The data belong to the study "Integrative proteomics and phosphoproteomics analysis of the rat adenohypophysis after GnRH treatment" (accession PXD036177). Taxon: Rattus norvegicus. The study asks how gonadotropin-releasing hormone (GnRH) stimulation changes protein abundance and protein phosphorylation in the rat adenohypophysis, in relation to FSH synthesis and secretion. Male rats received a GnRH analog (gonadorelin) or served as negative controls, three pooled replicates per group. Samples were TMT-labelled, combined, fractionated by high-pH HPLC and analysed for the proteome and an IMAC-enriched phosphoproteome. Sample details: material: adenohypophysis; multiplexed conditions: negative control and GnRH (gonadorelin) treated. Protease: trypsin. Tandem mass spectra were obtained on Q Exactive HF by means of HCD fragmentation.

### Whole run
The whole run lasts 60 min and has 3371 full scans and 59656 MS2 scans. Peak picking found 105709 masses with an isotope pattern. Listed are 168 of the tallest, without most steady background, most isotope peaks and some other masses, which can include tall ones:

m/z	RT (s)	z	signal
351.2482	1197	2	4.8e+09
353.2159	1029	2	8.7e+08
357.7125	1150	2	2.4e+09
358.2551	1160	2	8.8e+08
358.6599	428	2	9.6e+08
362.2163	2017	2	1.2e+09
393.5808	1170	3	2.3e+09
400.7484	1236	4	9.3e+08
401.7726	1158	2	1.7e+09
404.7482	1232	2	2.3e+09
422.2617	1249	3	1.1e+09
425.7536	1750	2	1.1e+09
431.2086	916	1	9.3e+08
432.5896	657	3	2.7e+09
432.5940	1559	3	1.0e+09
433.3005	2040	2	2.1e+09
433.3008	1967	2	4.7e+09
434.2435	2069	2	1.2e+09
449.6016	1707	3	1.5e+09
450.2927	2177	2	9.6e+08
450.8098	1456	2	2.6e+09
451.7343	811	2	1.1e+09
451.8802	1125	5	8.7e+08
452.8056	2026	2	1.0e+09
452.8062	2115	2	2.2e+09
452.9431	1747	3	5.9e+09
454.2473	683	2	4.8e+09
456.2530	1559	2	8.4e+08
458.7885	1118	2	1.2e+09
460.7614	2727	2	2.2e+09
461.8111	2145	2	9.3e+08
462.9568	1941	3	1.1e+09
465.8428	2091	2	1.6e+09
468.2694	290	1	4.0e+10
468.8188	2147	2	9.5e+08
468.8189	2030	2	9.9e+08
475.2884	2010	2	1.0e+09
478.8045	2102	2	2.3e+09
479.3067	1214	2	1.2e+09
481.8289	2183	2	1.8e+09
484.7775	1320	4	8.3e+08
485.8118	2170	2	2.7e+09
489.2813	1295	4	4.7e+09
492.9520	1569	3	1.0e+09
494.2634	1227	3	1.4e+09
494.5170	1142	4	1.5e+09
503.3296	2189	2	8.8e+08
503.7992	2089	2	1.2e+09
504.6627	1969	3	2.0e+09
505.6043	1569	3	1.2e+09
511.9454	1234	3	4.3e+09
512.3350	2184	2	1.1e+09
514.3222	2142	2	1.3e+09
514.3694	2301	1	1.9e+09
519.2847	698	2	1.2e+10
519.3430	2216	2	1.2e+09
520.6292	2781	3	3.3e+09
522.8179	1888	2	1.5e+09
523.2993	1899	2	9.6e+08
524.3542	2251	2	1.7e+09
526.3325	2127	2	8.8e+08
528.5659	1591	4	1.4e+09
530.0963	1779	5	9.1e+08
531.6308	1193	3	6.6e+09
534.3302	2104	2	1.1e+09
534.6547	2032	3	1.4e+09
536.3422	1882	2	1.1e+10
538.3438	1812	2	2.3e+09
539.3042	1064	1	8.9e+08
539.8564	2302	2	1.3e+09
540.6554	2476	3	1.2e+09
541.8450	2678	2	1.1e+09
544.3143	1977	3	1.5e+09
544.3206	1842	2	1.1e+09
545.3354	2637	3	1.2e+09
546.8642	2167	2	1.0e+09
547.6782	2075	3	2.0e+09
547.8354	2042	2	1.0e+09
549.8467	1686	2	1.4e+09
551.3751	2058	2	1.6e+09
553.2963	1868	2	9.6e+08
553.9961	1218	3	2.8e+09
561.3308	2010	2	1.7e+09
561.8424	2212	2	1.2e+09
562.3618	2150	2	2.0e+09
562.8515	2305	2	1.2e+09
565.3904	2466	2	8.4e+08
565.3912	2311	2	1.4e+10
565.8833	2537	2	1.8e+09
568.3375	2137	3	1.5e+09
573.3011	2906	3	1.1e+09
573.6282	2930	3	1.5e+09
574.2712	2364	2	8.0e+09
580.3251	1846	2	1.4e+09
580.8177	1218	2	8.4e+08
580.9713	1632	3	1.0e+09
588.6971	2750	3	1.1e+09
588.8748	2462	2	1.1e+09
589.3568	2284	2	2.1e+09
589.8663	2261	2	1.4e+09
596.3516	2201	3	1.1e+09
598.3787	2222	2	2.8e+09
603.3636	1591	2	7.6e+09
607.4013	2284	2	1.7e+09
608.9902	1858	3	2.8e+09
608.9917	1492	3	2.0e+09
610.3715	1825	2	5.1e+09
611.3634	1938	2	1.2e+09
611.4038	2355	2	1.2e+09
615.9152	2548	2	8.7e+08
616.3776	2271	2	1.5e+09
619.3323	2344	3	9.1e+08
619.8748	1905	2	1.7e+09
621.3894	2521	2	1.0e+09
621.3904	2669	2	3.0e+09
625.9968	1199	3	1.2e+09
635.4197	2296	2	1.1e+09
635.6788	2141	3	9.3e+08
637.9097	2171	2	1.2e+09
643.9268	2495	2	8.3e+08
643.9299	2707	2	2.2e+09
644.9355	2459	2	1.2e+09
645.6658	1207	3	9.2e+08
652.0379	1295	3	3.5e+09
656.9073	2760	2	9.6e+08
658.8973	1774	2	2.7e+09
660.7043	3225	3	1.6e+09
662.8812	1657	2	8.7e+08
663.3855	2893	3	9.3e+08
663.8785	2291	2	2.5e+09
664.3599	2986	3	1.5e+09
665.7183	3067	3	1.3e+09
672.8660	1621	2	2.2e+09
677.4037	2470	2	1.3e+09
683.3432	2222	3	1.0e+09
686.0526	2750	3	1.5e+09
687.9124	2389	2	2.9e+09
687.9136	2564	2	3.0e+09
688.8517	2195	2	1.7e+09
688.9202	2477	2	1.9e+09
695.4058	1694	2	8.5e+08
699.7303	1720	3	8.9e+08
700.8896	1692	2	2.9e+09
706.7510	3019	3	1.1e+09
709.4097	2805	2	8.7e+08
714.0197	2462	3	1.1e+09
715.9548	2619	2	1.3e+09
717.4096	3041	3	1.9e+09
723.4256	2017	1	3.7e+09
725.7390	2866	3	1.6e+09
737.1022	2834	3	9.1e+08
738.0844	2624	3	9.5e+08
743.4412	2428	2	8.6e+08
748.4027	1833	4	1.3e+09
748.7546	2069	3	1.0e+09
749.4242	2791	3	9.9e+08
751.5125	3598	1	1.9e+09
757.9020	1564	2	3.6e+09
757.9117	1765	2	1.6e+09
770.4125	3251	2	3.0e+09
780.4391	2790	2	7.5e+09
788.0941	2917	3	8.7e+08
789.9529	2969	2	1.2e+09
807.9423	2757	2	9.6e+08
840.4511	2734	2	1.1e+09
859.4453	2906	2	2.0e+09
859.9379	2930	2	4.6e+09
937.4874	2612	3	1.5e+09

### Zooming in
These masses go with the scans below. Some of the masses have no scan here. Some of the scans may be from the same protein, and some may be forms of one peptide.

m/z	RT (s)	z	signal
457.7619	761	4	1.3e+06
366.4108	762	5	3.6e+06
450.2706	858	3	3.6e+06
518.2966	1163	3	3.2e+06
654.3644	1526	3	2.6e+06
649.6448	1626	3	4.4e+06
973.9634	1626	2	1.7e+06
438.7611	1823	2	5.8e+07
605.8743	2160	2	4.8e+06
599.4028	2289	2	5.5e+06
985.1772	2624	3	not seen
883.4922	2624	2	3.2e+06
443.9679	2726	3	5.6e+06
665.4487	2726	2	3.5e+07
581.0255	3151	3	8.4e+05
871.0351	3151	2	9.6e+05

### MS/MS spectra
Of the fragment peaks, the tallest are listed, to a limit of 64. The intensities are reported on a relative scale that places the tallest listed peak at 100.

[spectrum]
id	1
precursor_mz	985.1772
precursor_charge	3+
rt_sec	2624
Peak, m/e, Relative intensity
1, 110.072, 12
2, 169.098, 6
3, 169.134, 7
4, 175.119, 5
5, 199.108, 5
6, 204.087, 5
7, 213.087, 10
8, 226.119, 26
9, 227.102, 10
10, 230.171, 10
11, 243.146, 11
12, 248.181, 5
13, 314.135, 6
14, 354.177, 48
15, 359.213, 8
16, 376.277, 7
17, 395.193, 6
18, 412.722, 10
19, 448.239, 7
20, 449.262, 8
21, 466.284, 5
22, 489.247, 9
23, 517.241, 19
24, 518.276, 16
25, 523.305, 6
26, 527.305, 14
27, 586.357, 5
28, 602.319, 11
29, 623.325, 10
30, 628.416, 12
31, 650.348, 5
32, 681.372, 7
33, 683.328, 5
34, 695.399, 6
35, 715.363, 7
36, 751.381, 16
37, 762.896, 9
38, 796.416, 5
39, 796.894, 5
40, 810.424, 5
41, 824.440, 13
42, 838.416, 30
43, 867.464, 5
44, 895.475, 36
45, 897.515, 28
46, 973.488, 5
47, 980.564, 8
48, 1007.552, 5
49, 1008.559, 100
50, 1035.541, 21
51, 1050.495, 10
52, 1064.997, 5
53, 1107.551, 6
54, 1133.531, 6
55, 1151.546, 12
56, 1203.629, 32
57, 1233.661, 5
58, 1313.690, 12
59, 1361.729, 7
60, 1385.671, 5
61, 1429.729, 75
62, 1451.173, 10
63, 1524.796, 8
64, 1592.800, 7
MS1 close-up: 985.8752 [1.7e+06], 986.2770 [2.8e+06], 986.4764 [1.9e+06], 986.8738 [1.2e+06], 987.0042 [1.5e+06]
Top candidate: [TMT6plex]-EPAPAEALPQQYPEPAPAALC[Carbamidomethyl]GPPPR
Conf.: firm
Source protein: Interferon regulatory factor 2 binding protein 1 (Irf2bp1, D4AAZ8)
Identified fragments: y1 = 175.119; y4 = 466.284; y5 = 523.305; y6 = 683.328; y7 = 796.416; y8 = 867.464; y10 = 1035.541; y10++ = 518.276; y12 = 1203.629; y12++ = 602.319; y14 = 1429.729; y14++ = 715.363; y15 = 1592.800; y15++ = 796.894; y18++ = 973.488; b1 = 359.213; b3 = 527.305; b5 = 695.399; b6 = 824.440; b7 = 895.475; b8 = 1008.559; b10 = 1233.661; b11 = 1361.729; b12 = 1524.796; a8 = 980.564; internal-PA = 169.098; internal-PE-CO = 199.108; internal-PQ = 226.119; internal-PE = 227.102; internal-PQQ = 354.177; internal-PEPA = 395.193; internal-PQQY = 517.241; intact tag = 230.171

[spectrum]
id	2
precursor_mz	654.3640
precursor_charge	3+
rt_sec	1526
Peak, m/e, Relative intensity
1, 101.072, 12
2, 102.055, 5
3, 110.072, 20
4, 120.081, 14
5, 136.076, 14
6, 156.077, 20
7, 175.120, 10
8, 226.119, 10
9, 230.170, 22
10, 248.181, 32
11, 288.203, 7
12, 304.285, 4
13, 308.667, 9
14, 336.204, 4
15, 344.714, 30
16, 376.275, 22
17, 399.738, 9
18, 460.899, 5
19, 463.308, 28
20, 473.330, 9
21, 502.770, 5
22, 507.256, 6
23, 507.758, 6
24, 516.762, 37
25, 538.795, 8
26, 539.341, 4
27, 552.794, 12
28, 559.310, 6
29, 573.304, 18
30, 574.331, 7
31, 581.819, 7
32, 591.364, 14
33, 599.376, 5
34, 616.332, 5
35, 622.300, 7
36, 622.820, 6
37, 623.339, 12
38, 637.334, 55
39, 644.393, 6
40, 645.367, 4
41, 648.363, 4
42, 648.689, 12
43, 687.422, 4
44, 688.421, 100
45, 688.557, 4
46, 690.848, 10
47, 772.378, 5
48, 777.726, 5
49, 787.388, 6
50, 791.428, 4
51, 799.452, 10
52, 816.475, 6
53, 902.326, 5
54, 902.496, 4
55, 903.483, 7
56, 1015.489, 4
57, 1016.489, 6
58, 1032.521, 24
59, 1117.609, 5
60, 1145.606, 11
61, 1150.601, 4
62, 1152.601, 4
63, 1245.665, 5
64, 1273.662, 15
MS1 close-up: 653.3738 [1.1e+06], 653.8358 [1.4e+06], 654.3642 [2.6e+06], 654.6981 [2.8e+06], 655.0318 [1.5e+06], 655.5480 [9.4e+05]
Top candidate: [TMT6plex]-RDDLSSEIQPQSK[TMT6plex]
Conf.: firm
Source protein: Centromere protein C (Cenpc, E9PSW8)
Identified fragments: y1 = 376.275; y2 = 463.308; y3 = 591.364; y4 = 688.421; y4++ = 344.714; y5 = 816.475; b3 = 616.332; b3++ = 308.667; b6 = 903.483; b7 = 1032.521; b7++ = 516.762; b8 = 1145.606; b8++ = 573.304; b9 = 1273.662; b9++ = 637.334; y4-NH3++ = 336.204; y5-NH3 = 799.452; y5-H2O++ = 399.738; b7-NH3 = 1015.489; b7-H2O++ = 507.758; a8 = 1117.609; a9 = 1245.665; p-H2O+++ = 648.363; p-NH3+++ = 648.689; internal-QP = 226.119; Imm-Q = 101.072; Imm-E = 102.055; intact tag = 230.170; b7-NH3 M+1 = 1016.489

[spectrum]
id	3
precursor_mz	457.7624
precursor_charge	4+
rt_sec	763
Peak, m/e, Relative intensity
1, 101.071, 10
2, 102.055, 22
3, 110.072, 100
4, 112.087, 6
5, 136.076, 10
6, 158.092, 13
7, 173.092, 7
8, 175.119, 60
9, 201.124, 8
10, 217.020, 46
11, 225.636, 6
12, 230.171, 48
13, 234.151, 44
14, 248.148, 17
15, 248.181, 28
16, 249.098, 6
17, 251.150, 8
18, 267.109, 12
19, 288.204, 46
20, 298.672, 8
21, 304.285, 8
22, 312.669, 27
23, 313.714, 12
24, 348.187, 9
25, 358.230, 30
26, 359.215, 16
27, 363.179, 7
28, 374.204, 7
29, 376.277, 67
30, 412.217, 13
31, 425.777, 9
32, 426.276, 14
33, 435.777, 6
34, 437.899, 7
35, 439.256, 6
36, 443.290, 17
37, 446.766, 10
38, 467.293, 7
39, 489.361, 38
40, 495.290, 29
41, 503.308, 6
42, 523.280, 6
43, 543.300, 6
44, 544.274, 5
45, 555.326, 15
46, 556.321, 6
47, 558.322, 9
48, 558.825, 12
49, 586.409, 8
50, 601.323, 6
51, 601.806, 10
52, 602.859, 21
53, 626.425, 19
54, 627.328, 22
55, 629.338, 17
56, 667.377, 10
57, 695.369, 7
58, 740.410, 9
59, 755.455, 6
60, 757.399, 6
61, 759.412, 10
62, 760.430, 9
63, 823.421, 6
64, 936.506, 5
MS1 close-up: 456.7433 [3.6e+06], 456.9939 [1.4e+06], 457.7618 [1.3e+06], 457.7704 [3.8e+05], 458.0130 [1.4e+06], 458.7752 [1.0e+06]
Top candidate: [TMT6plex]-QHEAQLHEHIK[TMT6plex]
Conf.: firm
Source protein: Histone deacetylase 4 (Hdac4, Q99P99)
Identified fragments: y1 = 376.277; y2 = 489.361; y3 = 626.425; y3++ = 313.714; y4 = 755.455; y5++ = 446.766; y6++ = 503.308; y8++ = 602.859; y9++ = 667.377; b1 = 358.230; b2 = 495.290; b2++ = 248.148; b3++ = 312.669; b4 = 695.369; b4++ = 348.187; b5 = 823.421; b5++ = 412.217; b6 = 936.506; b8++ = 601.806; y7-NH3++ = 558.825; a2 = 467.293; internal-HE-H2O = 249.098; internal-LH = 251.150; internal-HE = 267.109; Imm-Q = 101.071; Imm-E = 102.055; Imm-H = 110.072; intact tag = 230.171

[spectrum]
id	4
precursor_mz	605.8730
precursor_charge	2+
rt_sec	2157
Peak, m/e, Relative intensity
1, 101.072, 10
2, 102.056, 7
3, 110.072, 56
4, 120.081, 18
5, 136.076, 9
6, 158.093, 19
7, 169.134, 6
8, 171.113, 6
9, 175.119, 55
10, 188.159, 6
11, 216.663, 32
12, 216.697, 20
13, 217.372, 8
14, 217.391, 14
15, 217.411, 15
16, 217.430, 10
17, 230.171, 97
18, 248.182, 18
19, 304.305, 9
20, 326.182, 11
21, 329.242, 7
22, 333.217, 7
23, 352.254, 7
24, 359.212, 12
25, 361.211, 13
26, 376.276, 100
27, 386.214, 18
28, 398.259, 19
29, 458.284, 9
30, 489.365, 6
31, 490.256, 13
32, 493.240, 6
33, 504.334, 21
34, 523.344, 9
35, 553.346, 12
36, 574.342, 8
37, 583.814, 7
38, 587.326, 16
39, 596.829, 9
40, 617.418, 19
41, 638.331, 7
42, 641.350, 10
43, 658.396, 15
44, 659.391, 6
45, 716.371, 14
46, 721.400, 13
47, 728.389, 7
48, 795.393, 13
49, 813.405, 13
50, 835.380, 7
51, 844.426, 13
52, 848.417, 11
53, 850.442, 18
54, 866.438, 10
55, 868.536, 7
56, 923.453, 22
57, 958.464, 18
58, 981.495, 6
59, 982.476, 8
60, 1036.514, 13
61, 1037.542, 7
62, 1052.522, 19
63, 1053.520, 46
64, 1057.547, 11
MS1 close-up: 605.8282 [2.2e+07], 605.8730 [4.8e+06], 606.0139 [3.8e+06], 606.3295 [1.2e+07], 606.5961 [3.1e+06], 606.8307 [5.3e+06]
Top candidate: [TMT6plex]-VSLEPLPAR
Conf.: good
Source protein: Ubinuclein-2 (Ubn2, D4A666)
Identified fragments: y1 = 175.119; y5 = 553.346; b1 = 329.242; b4 = 658.396; b6 = 868.536; y1-NH3 = 158.093; y3-NH3 = 326.182; b2-H2O = 398.259; Imm-E = 102.056; intact tag = 230.171

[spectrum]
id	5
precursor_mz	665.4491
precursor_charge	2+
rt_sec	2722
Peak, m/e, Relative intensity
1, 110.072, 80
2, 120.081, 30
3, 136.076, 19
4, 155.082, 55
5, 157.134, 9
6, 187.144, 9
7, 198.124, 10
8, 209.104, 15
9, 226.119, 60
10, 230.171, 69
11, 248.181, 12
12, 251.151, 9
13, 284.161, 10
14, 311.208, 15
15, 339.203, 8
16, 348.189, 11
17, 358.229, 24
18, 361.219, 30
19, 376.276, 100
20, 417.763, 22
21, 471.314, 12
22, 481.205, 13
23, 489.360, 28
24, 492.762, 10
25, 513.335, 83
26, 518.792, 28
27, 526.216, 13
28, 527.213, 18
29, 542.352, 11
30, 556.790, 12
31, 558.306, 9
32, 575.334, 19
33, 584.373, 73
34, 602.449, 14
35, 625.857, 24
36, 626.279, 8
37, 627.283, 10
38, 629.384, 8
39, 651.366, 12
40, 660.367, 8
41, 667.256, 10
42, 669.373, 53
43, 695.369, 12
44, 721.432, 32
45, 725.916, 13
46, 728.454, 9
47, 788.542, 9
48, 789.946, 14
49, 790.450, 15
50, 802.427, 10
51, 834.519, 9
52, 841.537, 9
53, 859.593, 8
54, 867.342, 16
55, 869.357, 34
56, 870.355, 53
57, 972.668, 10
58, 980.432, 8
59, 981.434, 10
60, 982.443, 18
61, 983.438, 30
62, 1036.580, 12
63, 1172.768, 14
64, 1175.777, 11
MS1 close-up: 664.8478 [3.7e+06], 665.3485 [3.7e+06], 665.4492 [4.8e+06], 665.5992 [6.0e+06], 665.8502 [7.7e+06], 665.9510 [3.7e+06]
Top candidate: [TMT6plex]-QLASVILK[TMT6plex]
Conf.: firm
Source protein: Importin 9 (Ipo9, D4A857)
Identified fragments: y1 = 376.276; y2 = 489.360; y3 = 602.449; y5 = 788.542; y7 = 972.668; b1 = 358.229; b2 = 471.314; b3 = 542.352; b4 = 629.384; b5 = 728.454; b6 = 841.537; intact tag = 230.171

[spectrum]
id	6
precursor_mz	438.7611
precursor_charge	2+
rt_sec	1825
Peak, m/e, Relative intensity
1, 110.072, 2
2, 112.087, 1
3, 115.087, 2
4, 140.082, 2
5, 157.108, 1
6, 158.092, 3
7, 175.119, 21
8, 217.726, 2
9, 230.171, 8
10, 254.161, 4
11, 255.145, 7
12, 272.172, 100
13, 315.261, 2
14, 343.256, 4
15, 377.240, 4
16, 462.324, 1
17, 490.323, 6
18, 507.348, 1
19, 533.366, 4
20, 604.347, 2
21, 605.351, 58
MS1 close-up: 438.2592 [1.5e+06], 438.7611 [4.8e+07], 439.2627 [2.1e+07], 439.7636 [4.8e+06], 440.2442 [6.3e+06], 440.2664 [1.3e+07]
Top candidate: not identified

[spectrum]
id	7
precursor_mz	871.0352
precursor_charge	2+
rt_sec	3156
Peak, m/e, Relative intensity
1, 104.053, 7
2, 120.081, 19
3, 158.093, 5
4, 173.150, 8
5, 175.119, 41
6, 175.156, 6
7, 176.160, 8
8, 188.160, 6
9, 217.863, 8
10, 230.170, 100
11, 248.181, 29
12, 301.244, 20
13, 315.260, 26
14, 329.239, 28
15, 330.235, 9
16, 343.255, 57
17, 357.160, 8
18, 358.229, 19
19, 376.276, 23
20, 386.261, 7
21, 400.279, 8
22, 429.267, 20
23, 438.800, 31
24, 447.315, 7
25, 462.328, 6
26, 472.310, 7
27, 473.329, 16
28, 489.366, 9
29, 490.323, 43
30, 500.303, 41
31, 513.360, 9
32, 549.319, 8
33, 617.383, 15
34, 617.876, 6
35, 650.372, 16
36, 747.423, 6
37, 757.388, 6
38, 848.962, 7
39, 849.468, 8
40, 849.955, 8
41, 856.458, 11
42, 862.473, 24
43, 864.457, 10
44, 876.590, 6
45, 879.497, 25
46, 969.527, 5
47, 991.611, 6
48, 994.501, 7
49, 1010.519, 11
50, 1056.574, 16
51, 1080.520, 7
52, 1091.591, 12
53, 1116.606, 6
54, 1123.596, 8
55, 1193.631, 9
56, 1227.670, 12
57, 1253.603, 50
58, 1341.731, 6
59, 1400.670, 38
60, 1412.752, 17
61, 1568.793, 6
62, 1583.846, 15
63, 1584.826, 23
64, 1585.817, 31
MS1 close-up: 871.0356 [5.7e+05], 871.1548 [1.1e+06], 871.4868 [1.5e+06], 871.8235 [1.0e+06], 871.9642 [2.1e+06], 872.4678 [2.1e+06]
Top candidate: [TMT6plex]-VALLNEQFLPLVR
Conf.: good
Source protein: HEAT repeat-containing protein 1 (Heatr1, M0R3U0)
Identified fragments: y1 = 175.119; b1 = 329.239; b2 = 400.279; b3 = 513.360; y1-NH3 = 158.093; y9-H2O++ = 549.319; a1 = 301.244; Imm-F = 120.081; intact tag = 230.170

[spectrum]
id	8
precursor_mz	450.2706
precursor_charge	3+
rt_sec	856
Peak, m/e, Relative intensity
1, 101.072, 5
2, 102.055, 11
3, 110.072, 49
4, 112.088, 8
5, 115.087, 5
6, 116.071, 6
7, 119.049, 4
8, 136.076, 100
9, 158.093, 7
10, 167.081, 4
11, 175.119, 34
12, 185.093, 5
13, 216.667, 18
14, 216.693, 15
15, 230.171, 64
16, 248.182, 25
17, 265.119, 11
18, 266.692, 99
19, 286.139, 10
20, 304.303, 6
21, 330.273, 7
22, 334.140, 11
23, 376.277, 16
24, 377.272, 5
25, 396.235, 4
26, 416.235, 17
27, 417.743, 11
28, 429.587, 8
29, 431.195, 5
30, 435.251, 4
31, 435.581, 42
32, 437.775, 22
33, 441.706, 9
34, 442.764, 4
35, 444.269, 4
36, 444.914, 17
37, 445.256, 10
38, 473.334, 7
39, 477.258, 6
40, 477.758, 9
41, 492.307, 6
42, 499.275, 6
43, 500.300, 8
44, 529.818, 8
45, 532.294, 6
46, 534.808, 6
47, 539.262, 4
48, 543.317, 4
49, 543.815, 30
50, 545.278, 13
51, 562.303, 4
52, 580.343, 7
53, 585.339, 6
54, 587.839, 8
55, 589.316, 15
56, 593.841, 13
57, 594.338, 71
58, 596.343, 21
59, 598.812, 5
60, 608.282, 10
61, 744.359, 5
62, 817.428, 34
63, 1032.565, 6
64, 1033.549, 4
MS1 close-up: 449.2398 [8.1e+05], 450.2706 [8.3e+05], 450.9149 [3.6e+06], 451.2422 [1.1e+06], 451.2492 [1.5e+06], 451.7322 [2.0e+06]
Top candidate: [TMT6plex]-SGASGLDK[TMT6plex]R
Conf.: firm
Source protein: Claudin (Cldn9, Q5PPJ3)
Identified fragments: y1 = 175.119; y2++ = 266.692; b4 = 532.294; b5 = 589.316; b7 = 817.428; y1-NH3 = 158.093; p-H2O+++ = 444.269; internal-GLD = 286.139; Imm-R-NH3 = 112.088; intact tag = 230.171

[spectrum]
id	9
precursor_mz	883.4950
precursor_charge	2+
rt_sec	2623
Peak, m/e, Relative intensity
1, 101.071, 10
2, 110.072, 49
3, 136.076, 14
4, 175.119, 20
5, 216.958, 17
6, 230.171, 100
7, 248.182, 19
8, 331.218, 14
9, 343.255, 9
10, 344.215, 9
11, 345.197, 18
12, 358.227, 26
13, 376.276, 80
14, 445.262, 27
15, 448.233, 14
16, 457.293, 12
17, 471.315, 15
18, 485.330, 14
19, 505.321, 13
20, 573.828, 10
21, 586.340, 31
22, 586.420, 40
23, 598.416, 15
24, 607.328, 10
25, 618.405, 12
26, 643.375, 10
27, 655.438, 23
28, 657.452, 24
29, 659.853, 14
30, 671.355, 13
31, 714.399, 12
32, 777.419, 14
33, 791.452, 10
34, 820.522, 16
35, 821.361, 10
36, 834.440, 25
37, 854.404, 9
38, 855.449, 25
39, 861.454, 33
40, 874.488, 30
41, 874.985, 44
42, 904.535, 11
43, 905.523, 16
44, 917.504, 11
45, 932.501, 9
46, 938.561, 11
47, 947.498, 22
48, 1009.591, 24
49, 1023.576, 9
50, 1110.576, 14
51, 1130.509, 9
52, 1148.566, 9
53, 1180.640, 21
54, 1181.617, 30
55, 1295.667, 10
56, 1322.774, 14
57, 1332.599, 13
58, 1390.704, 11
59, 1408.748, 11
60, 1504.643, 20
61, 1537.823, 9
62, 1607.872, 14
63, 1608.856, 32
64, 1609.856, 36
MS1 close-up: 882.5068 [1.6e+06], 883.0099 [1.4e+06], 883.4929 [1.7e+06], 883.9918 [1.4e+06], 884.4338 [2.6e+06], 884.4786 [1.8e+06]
Top candidate: [TMT6plex]-QIDQFASEIEK[TMT6plex]
Conf.: firm
Source protein: Dehydrogenase/reductase SDR family member 6 (Bdh2, D4A1J4)
Identified fragments: y1 = 376.276; y2 = 505.321; y3 = 618.405; y6 = 905.523; y8 = 1180.640; y9 = 1295.667; y10 = 1408.748; b1 = 358.227; b2 = 471.315; b3 = 586.340; b4 = 714.399; b5 = 861.454; b6 = 932.501; b8 = 1148.566; b10 = 1390.704; p-H2O++ = 874.488; p-NH3++ = 874.985; Imm-Q = 101.071; intact tag = 230.171
Probable second peptide in the scan: [TMT6plex]-LAALGPEGAHGDTTFEYQDLC[Carbamidomethyl]R [z=3] - y1 = 175.119; y3 = 448.233; b3 = 485.330; b4 = 598.416; b5 = 655.438; b9 = 1009.591; y12 = 1504.643

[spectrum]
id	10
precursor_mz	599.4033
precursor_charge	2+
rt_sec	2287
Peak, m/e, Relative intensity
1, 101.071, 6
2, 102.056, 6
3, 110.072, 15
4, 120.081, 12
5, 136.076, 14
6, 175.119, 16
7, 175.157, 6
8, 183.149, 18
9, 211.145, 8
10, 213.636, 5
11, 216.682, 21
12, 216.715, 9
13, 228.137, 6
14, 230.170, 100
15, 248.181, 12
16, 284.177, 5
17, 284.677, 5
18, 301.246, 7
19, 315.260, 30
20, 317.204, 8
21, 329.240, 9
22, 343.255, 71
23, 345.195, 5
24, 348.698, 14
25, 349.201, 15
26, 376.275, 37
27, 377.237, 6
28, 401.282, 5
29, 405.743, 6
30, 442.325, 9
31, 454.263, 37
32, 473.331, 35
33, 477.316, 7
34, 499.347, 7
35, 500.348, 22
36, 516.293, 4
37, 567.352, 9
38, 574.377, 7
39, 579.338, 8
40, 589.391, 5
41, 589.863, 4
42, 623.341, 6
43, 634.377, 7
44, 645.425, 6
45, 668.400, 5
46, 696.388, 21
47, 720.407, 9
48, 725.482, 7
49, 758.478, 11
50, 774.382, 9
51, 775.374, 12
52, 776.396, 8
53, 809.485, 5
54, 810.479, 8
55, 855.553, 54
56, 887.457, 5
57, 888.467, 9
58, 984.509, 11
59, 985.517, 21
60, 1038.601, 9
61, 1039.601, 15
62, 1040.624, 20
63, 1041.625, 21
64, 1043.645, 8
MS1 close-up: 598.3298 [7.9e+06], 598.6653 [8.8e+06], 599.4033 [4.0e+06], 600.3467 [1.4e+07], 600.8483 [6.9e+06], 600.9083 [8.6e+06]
Top candidate: [TMT6plex]-LPLATPK[TMT6plex]
Conf.: fair
Source protein: Ubinuclein-2 (Ubn2, D4A666), if the peptide is right
Identified fragments: y1 = 376.275; y2 = 473.331; y3 = 574.377; y4 = 645.425; y6 = 855.553; b1 = 343.255; b5 = 725.482; a1 = 315.260; intact tag = 230.170
Probable second peptide in the scan: [TMT6plex]-SHLELPLEENLNR [z=3] - y1 = 175.119; b2 = 454.263; y4 = 516.293; b3 = 567.352; b4 = 696.388; y6 = 774.382; y7 = 887.457; y8 = 984.509

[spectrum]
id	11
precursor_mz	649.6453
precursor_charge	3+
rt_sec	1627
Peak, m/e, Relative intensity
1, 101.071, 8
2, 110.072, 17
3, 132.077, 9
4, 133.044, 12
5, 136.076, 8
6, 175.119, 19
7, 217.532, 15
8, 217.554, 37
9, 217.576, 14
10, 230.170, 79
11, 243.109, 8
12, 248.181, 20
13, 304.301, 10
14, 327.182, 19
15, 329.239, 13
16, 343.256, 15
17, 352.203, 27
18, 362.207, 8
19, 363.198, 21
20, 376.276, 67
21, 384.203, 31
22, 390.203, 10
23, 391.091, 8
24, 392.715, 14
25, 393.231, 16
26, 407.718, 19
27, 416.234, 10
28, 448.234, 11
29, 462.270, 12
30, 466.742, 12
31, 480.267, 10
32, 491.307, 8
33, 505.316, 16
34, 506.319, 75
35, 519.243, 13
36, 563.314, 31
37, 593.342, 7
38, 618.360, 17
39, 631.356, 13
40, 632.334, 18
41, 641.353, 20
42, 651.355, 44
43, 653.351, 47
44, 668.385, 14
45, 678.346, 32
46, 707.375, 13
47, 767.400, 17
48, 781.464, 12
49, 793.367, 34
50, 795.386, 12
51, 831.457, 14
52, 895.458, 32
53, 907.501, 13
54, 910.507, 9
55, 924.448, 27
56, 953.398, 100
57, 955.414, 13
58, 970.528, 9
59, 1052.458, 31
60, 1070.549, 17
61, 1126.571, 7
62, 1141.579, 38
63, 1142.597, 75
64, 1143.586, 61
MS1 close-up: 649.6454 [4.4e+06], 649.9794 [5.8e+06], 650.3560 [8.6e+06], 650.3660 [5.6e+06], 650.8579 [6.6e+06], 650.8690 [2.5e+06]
Top candidate: [TMT6plex]-IYM[Oxidation]NQVC[Carbamidomethyl]DDTVTSR
Conf.: firm
Source protein: Armadillo repeat-containing X-linked protein 3 (Armcx3, Q5XID7)
Identified fragments: y1 = 175.119; y3 = 363.198; y4 = 462.270; y5 = 563.314; y6 = 678.346; y7 = 793.367; y8 = 953.398; y9 = 1052.458; b1 = 343.256; b2 = 506.319; b3 = 653.351; b4 = 767.400; b5 = 895.458; b5-CH4SO = 831.457; internal-C[Carbamidomethyl]DD = 391.091; Imm-Q = 101.071; Imm-C(cam) = 133.044; Imm-Y = 136.076; intact tag = 230.170

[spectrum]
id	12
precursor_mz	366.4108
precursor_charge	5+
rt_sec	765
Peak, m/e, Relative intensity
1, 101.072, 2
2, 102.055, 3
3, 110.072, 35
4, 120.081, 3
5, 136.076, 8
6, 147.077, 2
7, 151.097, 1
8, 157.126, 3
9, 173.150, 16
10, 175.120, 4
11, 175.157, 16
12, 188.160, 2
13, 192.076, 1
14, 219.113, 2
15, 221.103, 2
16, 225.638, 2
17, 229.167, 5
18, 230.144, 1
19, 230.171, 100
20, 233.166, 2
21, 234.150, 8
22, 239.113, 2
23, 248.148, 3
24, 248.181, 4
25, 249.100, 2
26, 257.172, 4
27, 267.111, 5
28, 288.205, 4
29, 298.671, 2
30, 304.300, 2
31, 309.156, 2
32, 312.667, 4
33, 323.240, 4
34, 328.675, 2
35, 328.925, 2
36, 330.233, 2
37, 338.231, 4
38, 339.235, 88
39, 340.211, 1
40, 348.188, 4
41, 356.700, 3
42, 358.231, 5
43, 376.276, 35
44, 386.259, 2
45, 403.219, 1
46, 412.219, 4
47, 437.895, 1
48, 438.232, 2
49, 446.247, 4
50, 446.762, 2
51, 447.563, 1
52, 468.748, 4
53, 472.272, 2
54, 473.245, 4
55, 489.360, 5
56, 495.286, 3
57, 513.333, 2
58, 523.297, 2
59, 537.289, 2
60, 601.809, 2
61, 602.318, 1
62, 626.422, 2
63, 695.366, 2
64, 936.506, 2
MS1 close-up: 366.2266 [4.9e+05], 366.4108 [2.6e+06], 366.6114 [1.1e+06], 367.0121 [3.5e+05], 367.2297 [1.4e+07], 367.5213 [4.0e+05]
The same neutral mass as scan 3, in a different charge state and at about the same time. Shared peaks include scan 3's b4++, b5++, b6, b8++, y1, y2, y3 and y5++.
Top candidate: [TMT6plex]-QHEAQLHEHIK[TMT6plex]
Conf.: firm
Source protein: Histone deacetylase 4 (Hdac4, Q99P99)
Identified fragments: y1 = 376.276; y2 = 489.360; y3 = 626.422; y5++ = 446.762; b1 = 358.231; b2 = 495.286; b2++ = 248.148; b3++ = 312.667; b4 = 695.366; b4++ = 348.188; b5++ = 412.219; b6 = 936.506; b7++ = 537.289; b8++ = 601.809; b5-H2O++ = 403.219; a1 = 330.233; Imm-Q = 101.072; Imm-E = 102.055; Imm-H = 110.072; intact tag = 230.171

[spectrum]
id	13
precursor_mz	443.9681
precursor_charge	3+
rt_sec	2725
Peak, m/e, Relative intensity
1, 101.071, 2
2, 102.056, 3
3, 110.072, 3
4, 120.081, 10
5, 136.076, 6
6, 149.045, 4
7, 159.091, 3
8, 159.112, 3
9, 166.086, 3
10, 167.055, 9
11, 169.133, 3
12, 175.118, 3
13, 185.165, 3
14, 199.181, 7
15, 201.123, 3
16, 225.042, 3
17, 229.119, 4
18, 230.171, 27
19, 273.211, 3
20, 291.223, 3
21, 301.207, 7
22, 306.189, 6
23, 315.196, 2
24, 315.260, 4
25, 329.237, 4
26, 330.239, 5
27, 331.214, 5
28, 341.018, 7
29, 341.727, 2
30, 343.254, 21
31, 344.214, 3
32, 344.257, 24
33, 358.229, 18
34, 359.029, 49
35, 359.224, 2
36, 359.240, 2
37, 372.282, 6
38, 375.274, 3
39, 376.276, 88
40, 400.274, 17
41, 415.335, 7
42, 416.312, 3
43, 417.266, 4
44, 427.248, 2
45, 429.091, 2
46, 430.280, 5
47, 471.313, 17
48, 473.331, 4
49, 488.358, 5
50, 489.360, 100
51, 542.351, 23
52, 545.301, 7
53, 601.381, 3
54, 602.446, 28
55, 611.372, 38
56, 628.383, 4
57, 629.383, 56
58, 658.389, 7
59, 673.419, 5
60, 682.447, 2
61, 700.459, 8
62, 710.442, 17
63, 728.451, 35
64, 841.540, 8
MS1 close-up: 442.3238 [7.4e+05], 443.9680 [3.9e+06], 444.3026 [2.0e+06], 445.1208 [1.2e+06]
The same neutral mass as scan 5, at another charge and at about the same time. Shared peaks include scan 5's b2, b3, b4, b5, b6, y1, y2 and y3.
Top candidate: [TMT6plex]-QLASVILK[TMT6plex]
Conf.: firm
Source protein: Importin 9 (Ipo9, D4A857)
Identified fragments: y1 = 376.276; y2 = 489.360; y3 = 602.446; b1 = 358.229; b2 = 471.313; b3 = 542.351; b4 = 629.383; b5 = 728.451; b6 = 841.540; b4-H2O = 611.372; b5-H2O = 710.442; a5 = 700.459; Imm-Q = 101.071; intact tag = 230.171

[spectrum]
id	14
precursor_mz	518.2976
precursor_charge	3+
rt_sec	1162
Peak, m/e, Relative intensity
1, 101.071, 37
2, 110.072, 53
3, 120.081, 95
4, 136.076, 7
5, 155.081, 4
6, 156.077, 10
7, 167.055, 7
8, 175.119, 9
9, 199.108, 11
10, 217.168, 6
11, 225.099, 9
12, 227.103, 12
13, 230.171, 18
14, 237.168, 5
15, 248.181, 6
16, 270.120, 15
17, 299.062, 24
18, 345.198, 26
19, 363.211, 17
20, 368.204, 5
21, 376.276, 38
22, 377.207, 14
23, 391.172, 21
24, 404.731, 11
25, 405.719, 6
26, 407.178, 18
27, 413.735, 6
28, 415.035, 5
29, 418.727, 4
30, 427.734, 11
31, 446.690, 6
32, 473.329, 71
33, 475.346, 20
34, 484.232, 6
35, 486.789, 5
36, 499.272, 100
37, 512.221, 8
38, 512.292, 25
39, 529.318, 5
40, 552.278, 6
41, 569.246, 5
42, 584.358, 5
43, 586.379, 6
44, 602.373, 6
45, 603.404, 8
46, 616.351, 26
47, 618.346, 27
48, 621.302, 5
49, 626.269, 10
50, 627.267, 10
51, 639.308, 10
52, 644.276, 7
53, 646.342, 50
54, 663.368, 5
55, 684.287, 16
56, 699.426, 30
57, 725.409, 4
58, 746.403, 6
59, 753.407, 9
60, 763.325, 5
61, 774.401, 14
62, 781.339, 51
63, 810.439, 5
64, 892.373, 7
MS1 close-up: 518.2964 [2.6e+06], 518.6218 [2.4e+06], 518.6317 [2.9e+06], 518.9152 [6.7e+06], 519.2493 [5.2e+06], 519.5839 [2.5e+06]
Top candidate: [TMT6plex]-LEGSHTPEPK[TMT6plex]
Conf.: firm
Source protein: Vasculin-like protein 1 (Gpbp1l1, Q3KR53)
Identified fragments: y1 = 376.276; y2 = 473.329; y2++ = 237.168; y3 = 602.373; y4 = 699.426; b3 = 529.318; b4 = 616.351; b5 = 753.407; b5++ = 377.207; b6++ = 427.734; y3-H2O = 584.358; b5-H2O++ = 368.204; b6-H2O++ = 418.727; p-H2O+++ = 512.292; Imm-H = 110.072; intact tag = 230.171

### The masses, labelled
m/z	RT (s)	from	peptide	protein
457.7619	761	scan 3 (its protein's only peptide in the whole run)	[TMT6plex]-QHEAQLHEHIK[TMT6plex]	Hdac4 (rests on one peptide)
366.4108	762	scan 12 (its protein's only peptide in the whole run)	[TMT6plex]-QHEAQLHEHIK[TMT6plex]	Hdac4 (rests on one peptide)
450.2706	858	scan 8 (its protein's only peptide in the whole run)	[TMT6plex]-SGASGLDK[TMT6plex]R	Cldn9 (rests on one peptide)
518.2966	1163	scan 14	[TMT6plex]-LEGSHTPEPK[TMT6plex]	Gpbp1l1
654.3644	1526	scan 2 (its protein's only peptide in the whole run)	[TMT6plex]-RDDLSSEIQPQSK[TMT6plex]	Cenpc (rests on one peptide)
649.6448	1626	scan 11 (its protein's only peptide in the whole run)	[TMT6plex]-IYM[Oxidation]NQVC[Carbamidomethyl]DDTVTSR	Armcx3 (rests on one peptide)
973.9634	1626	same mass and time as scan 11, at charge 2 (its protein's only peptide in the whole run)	[TMT6plex]-IYM[Oxidation]NQVC[Carbamidomethyl]DDTVTSR	Armcx3 (rests on one peptide)
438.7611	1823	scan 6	unknown	-
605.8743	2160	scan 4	[TMT6plex]-VSLEPLPAR	Ubn2
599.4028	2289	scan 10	[TMT6plex]-LPLATPK[TMT6plex] (uncertain)	Ubn2, if the peptide is right
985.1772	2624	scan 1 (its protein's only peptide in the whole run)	[TMT6plex]-EPAPAEALPQQYPEPAPAALC[Carbamidomethyl]GPPPR	Irf2bp1 (rests on one peptide)
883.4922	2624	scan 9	[TMT6plex]-QIDQFASEIEK[TMT6plex]	Bdh2
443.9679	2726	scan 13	[TMT6plex]-QLASVILK[TMT6plex]	Ipo9
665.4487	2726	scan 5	[TMT6plex]-QLASVILK[TMT6plex]	Ipo9
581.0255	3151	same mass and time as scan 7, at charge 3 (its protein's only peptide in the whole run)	[TMT6plex]-VALLNEQFLPLVR	Heatr1 (rests on one peptide)
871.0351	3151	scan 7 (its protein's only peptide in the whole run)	[TMT6plex]-VALLNEQFLPLVR	Heatr1 (rests on one peptide)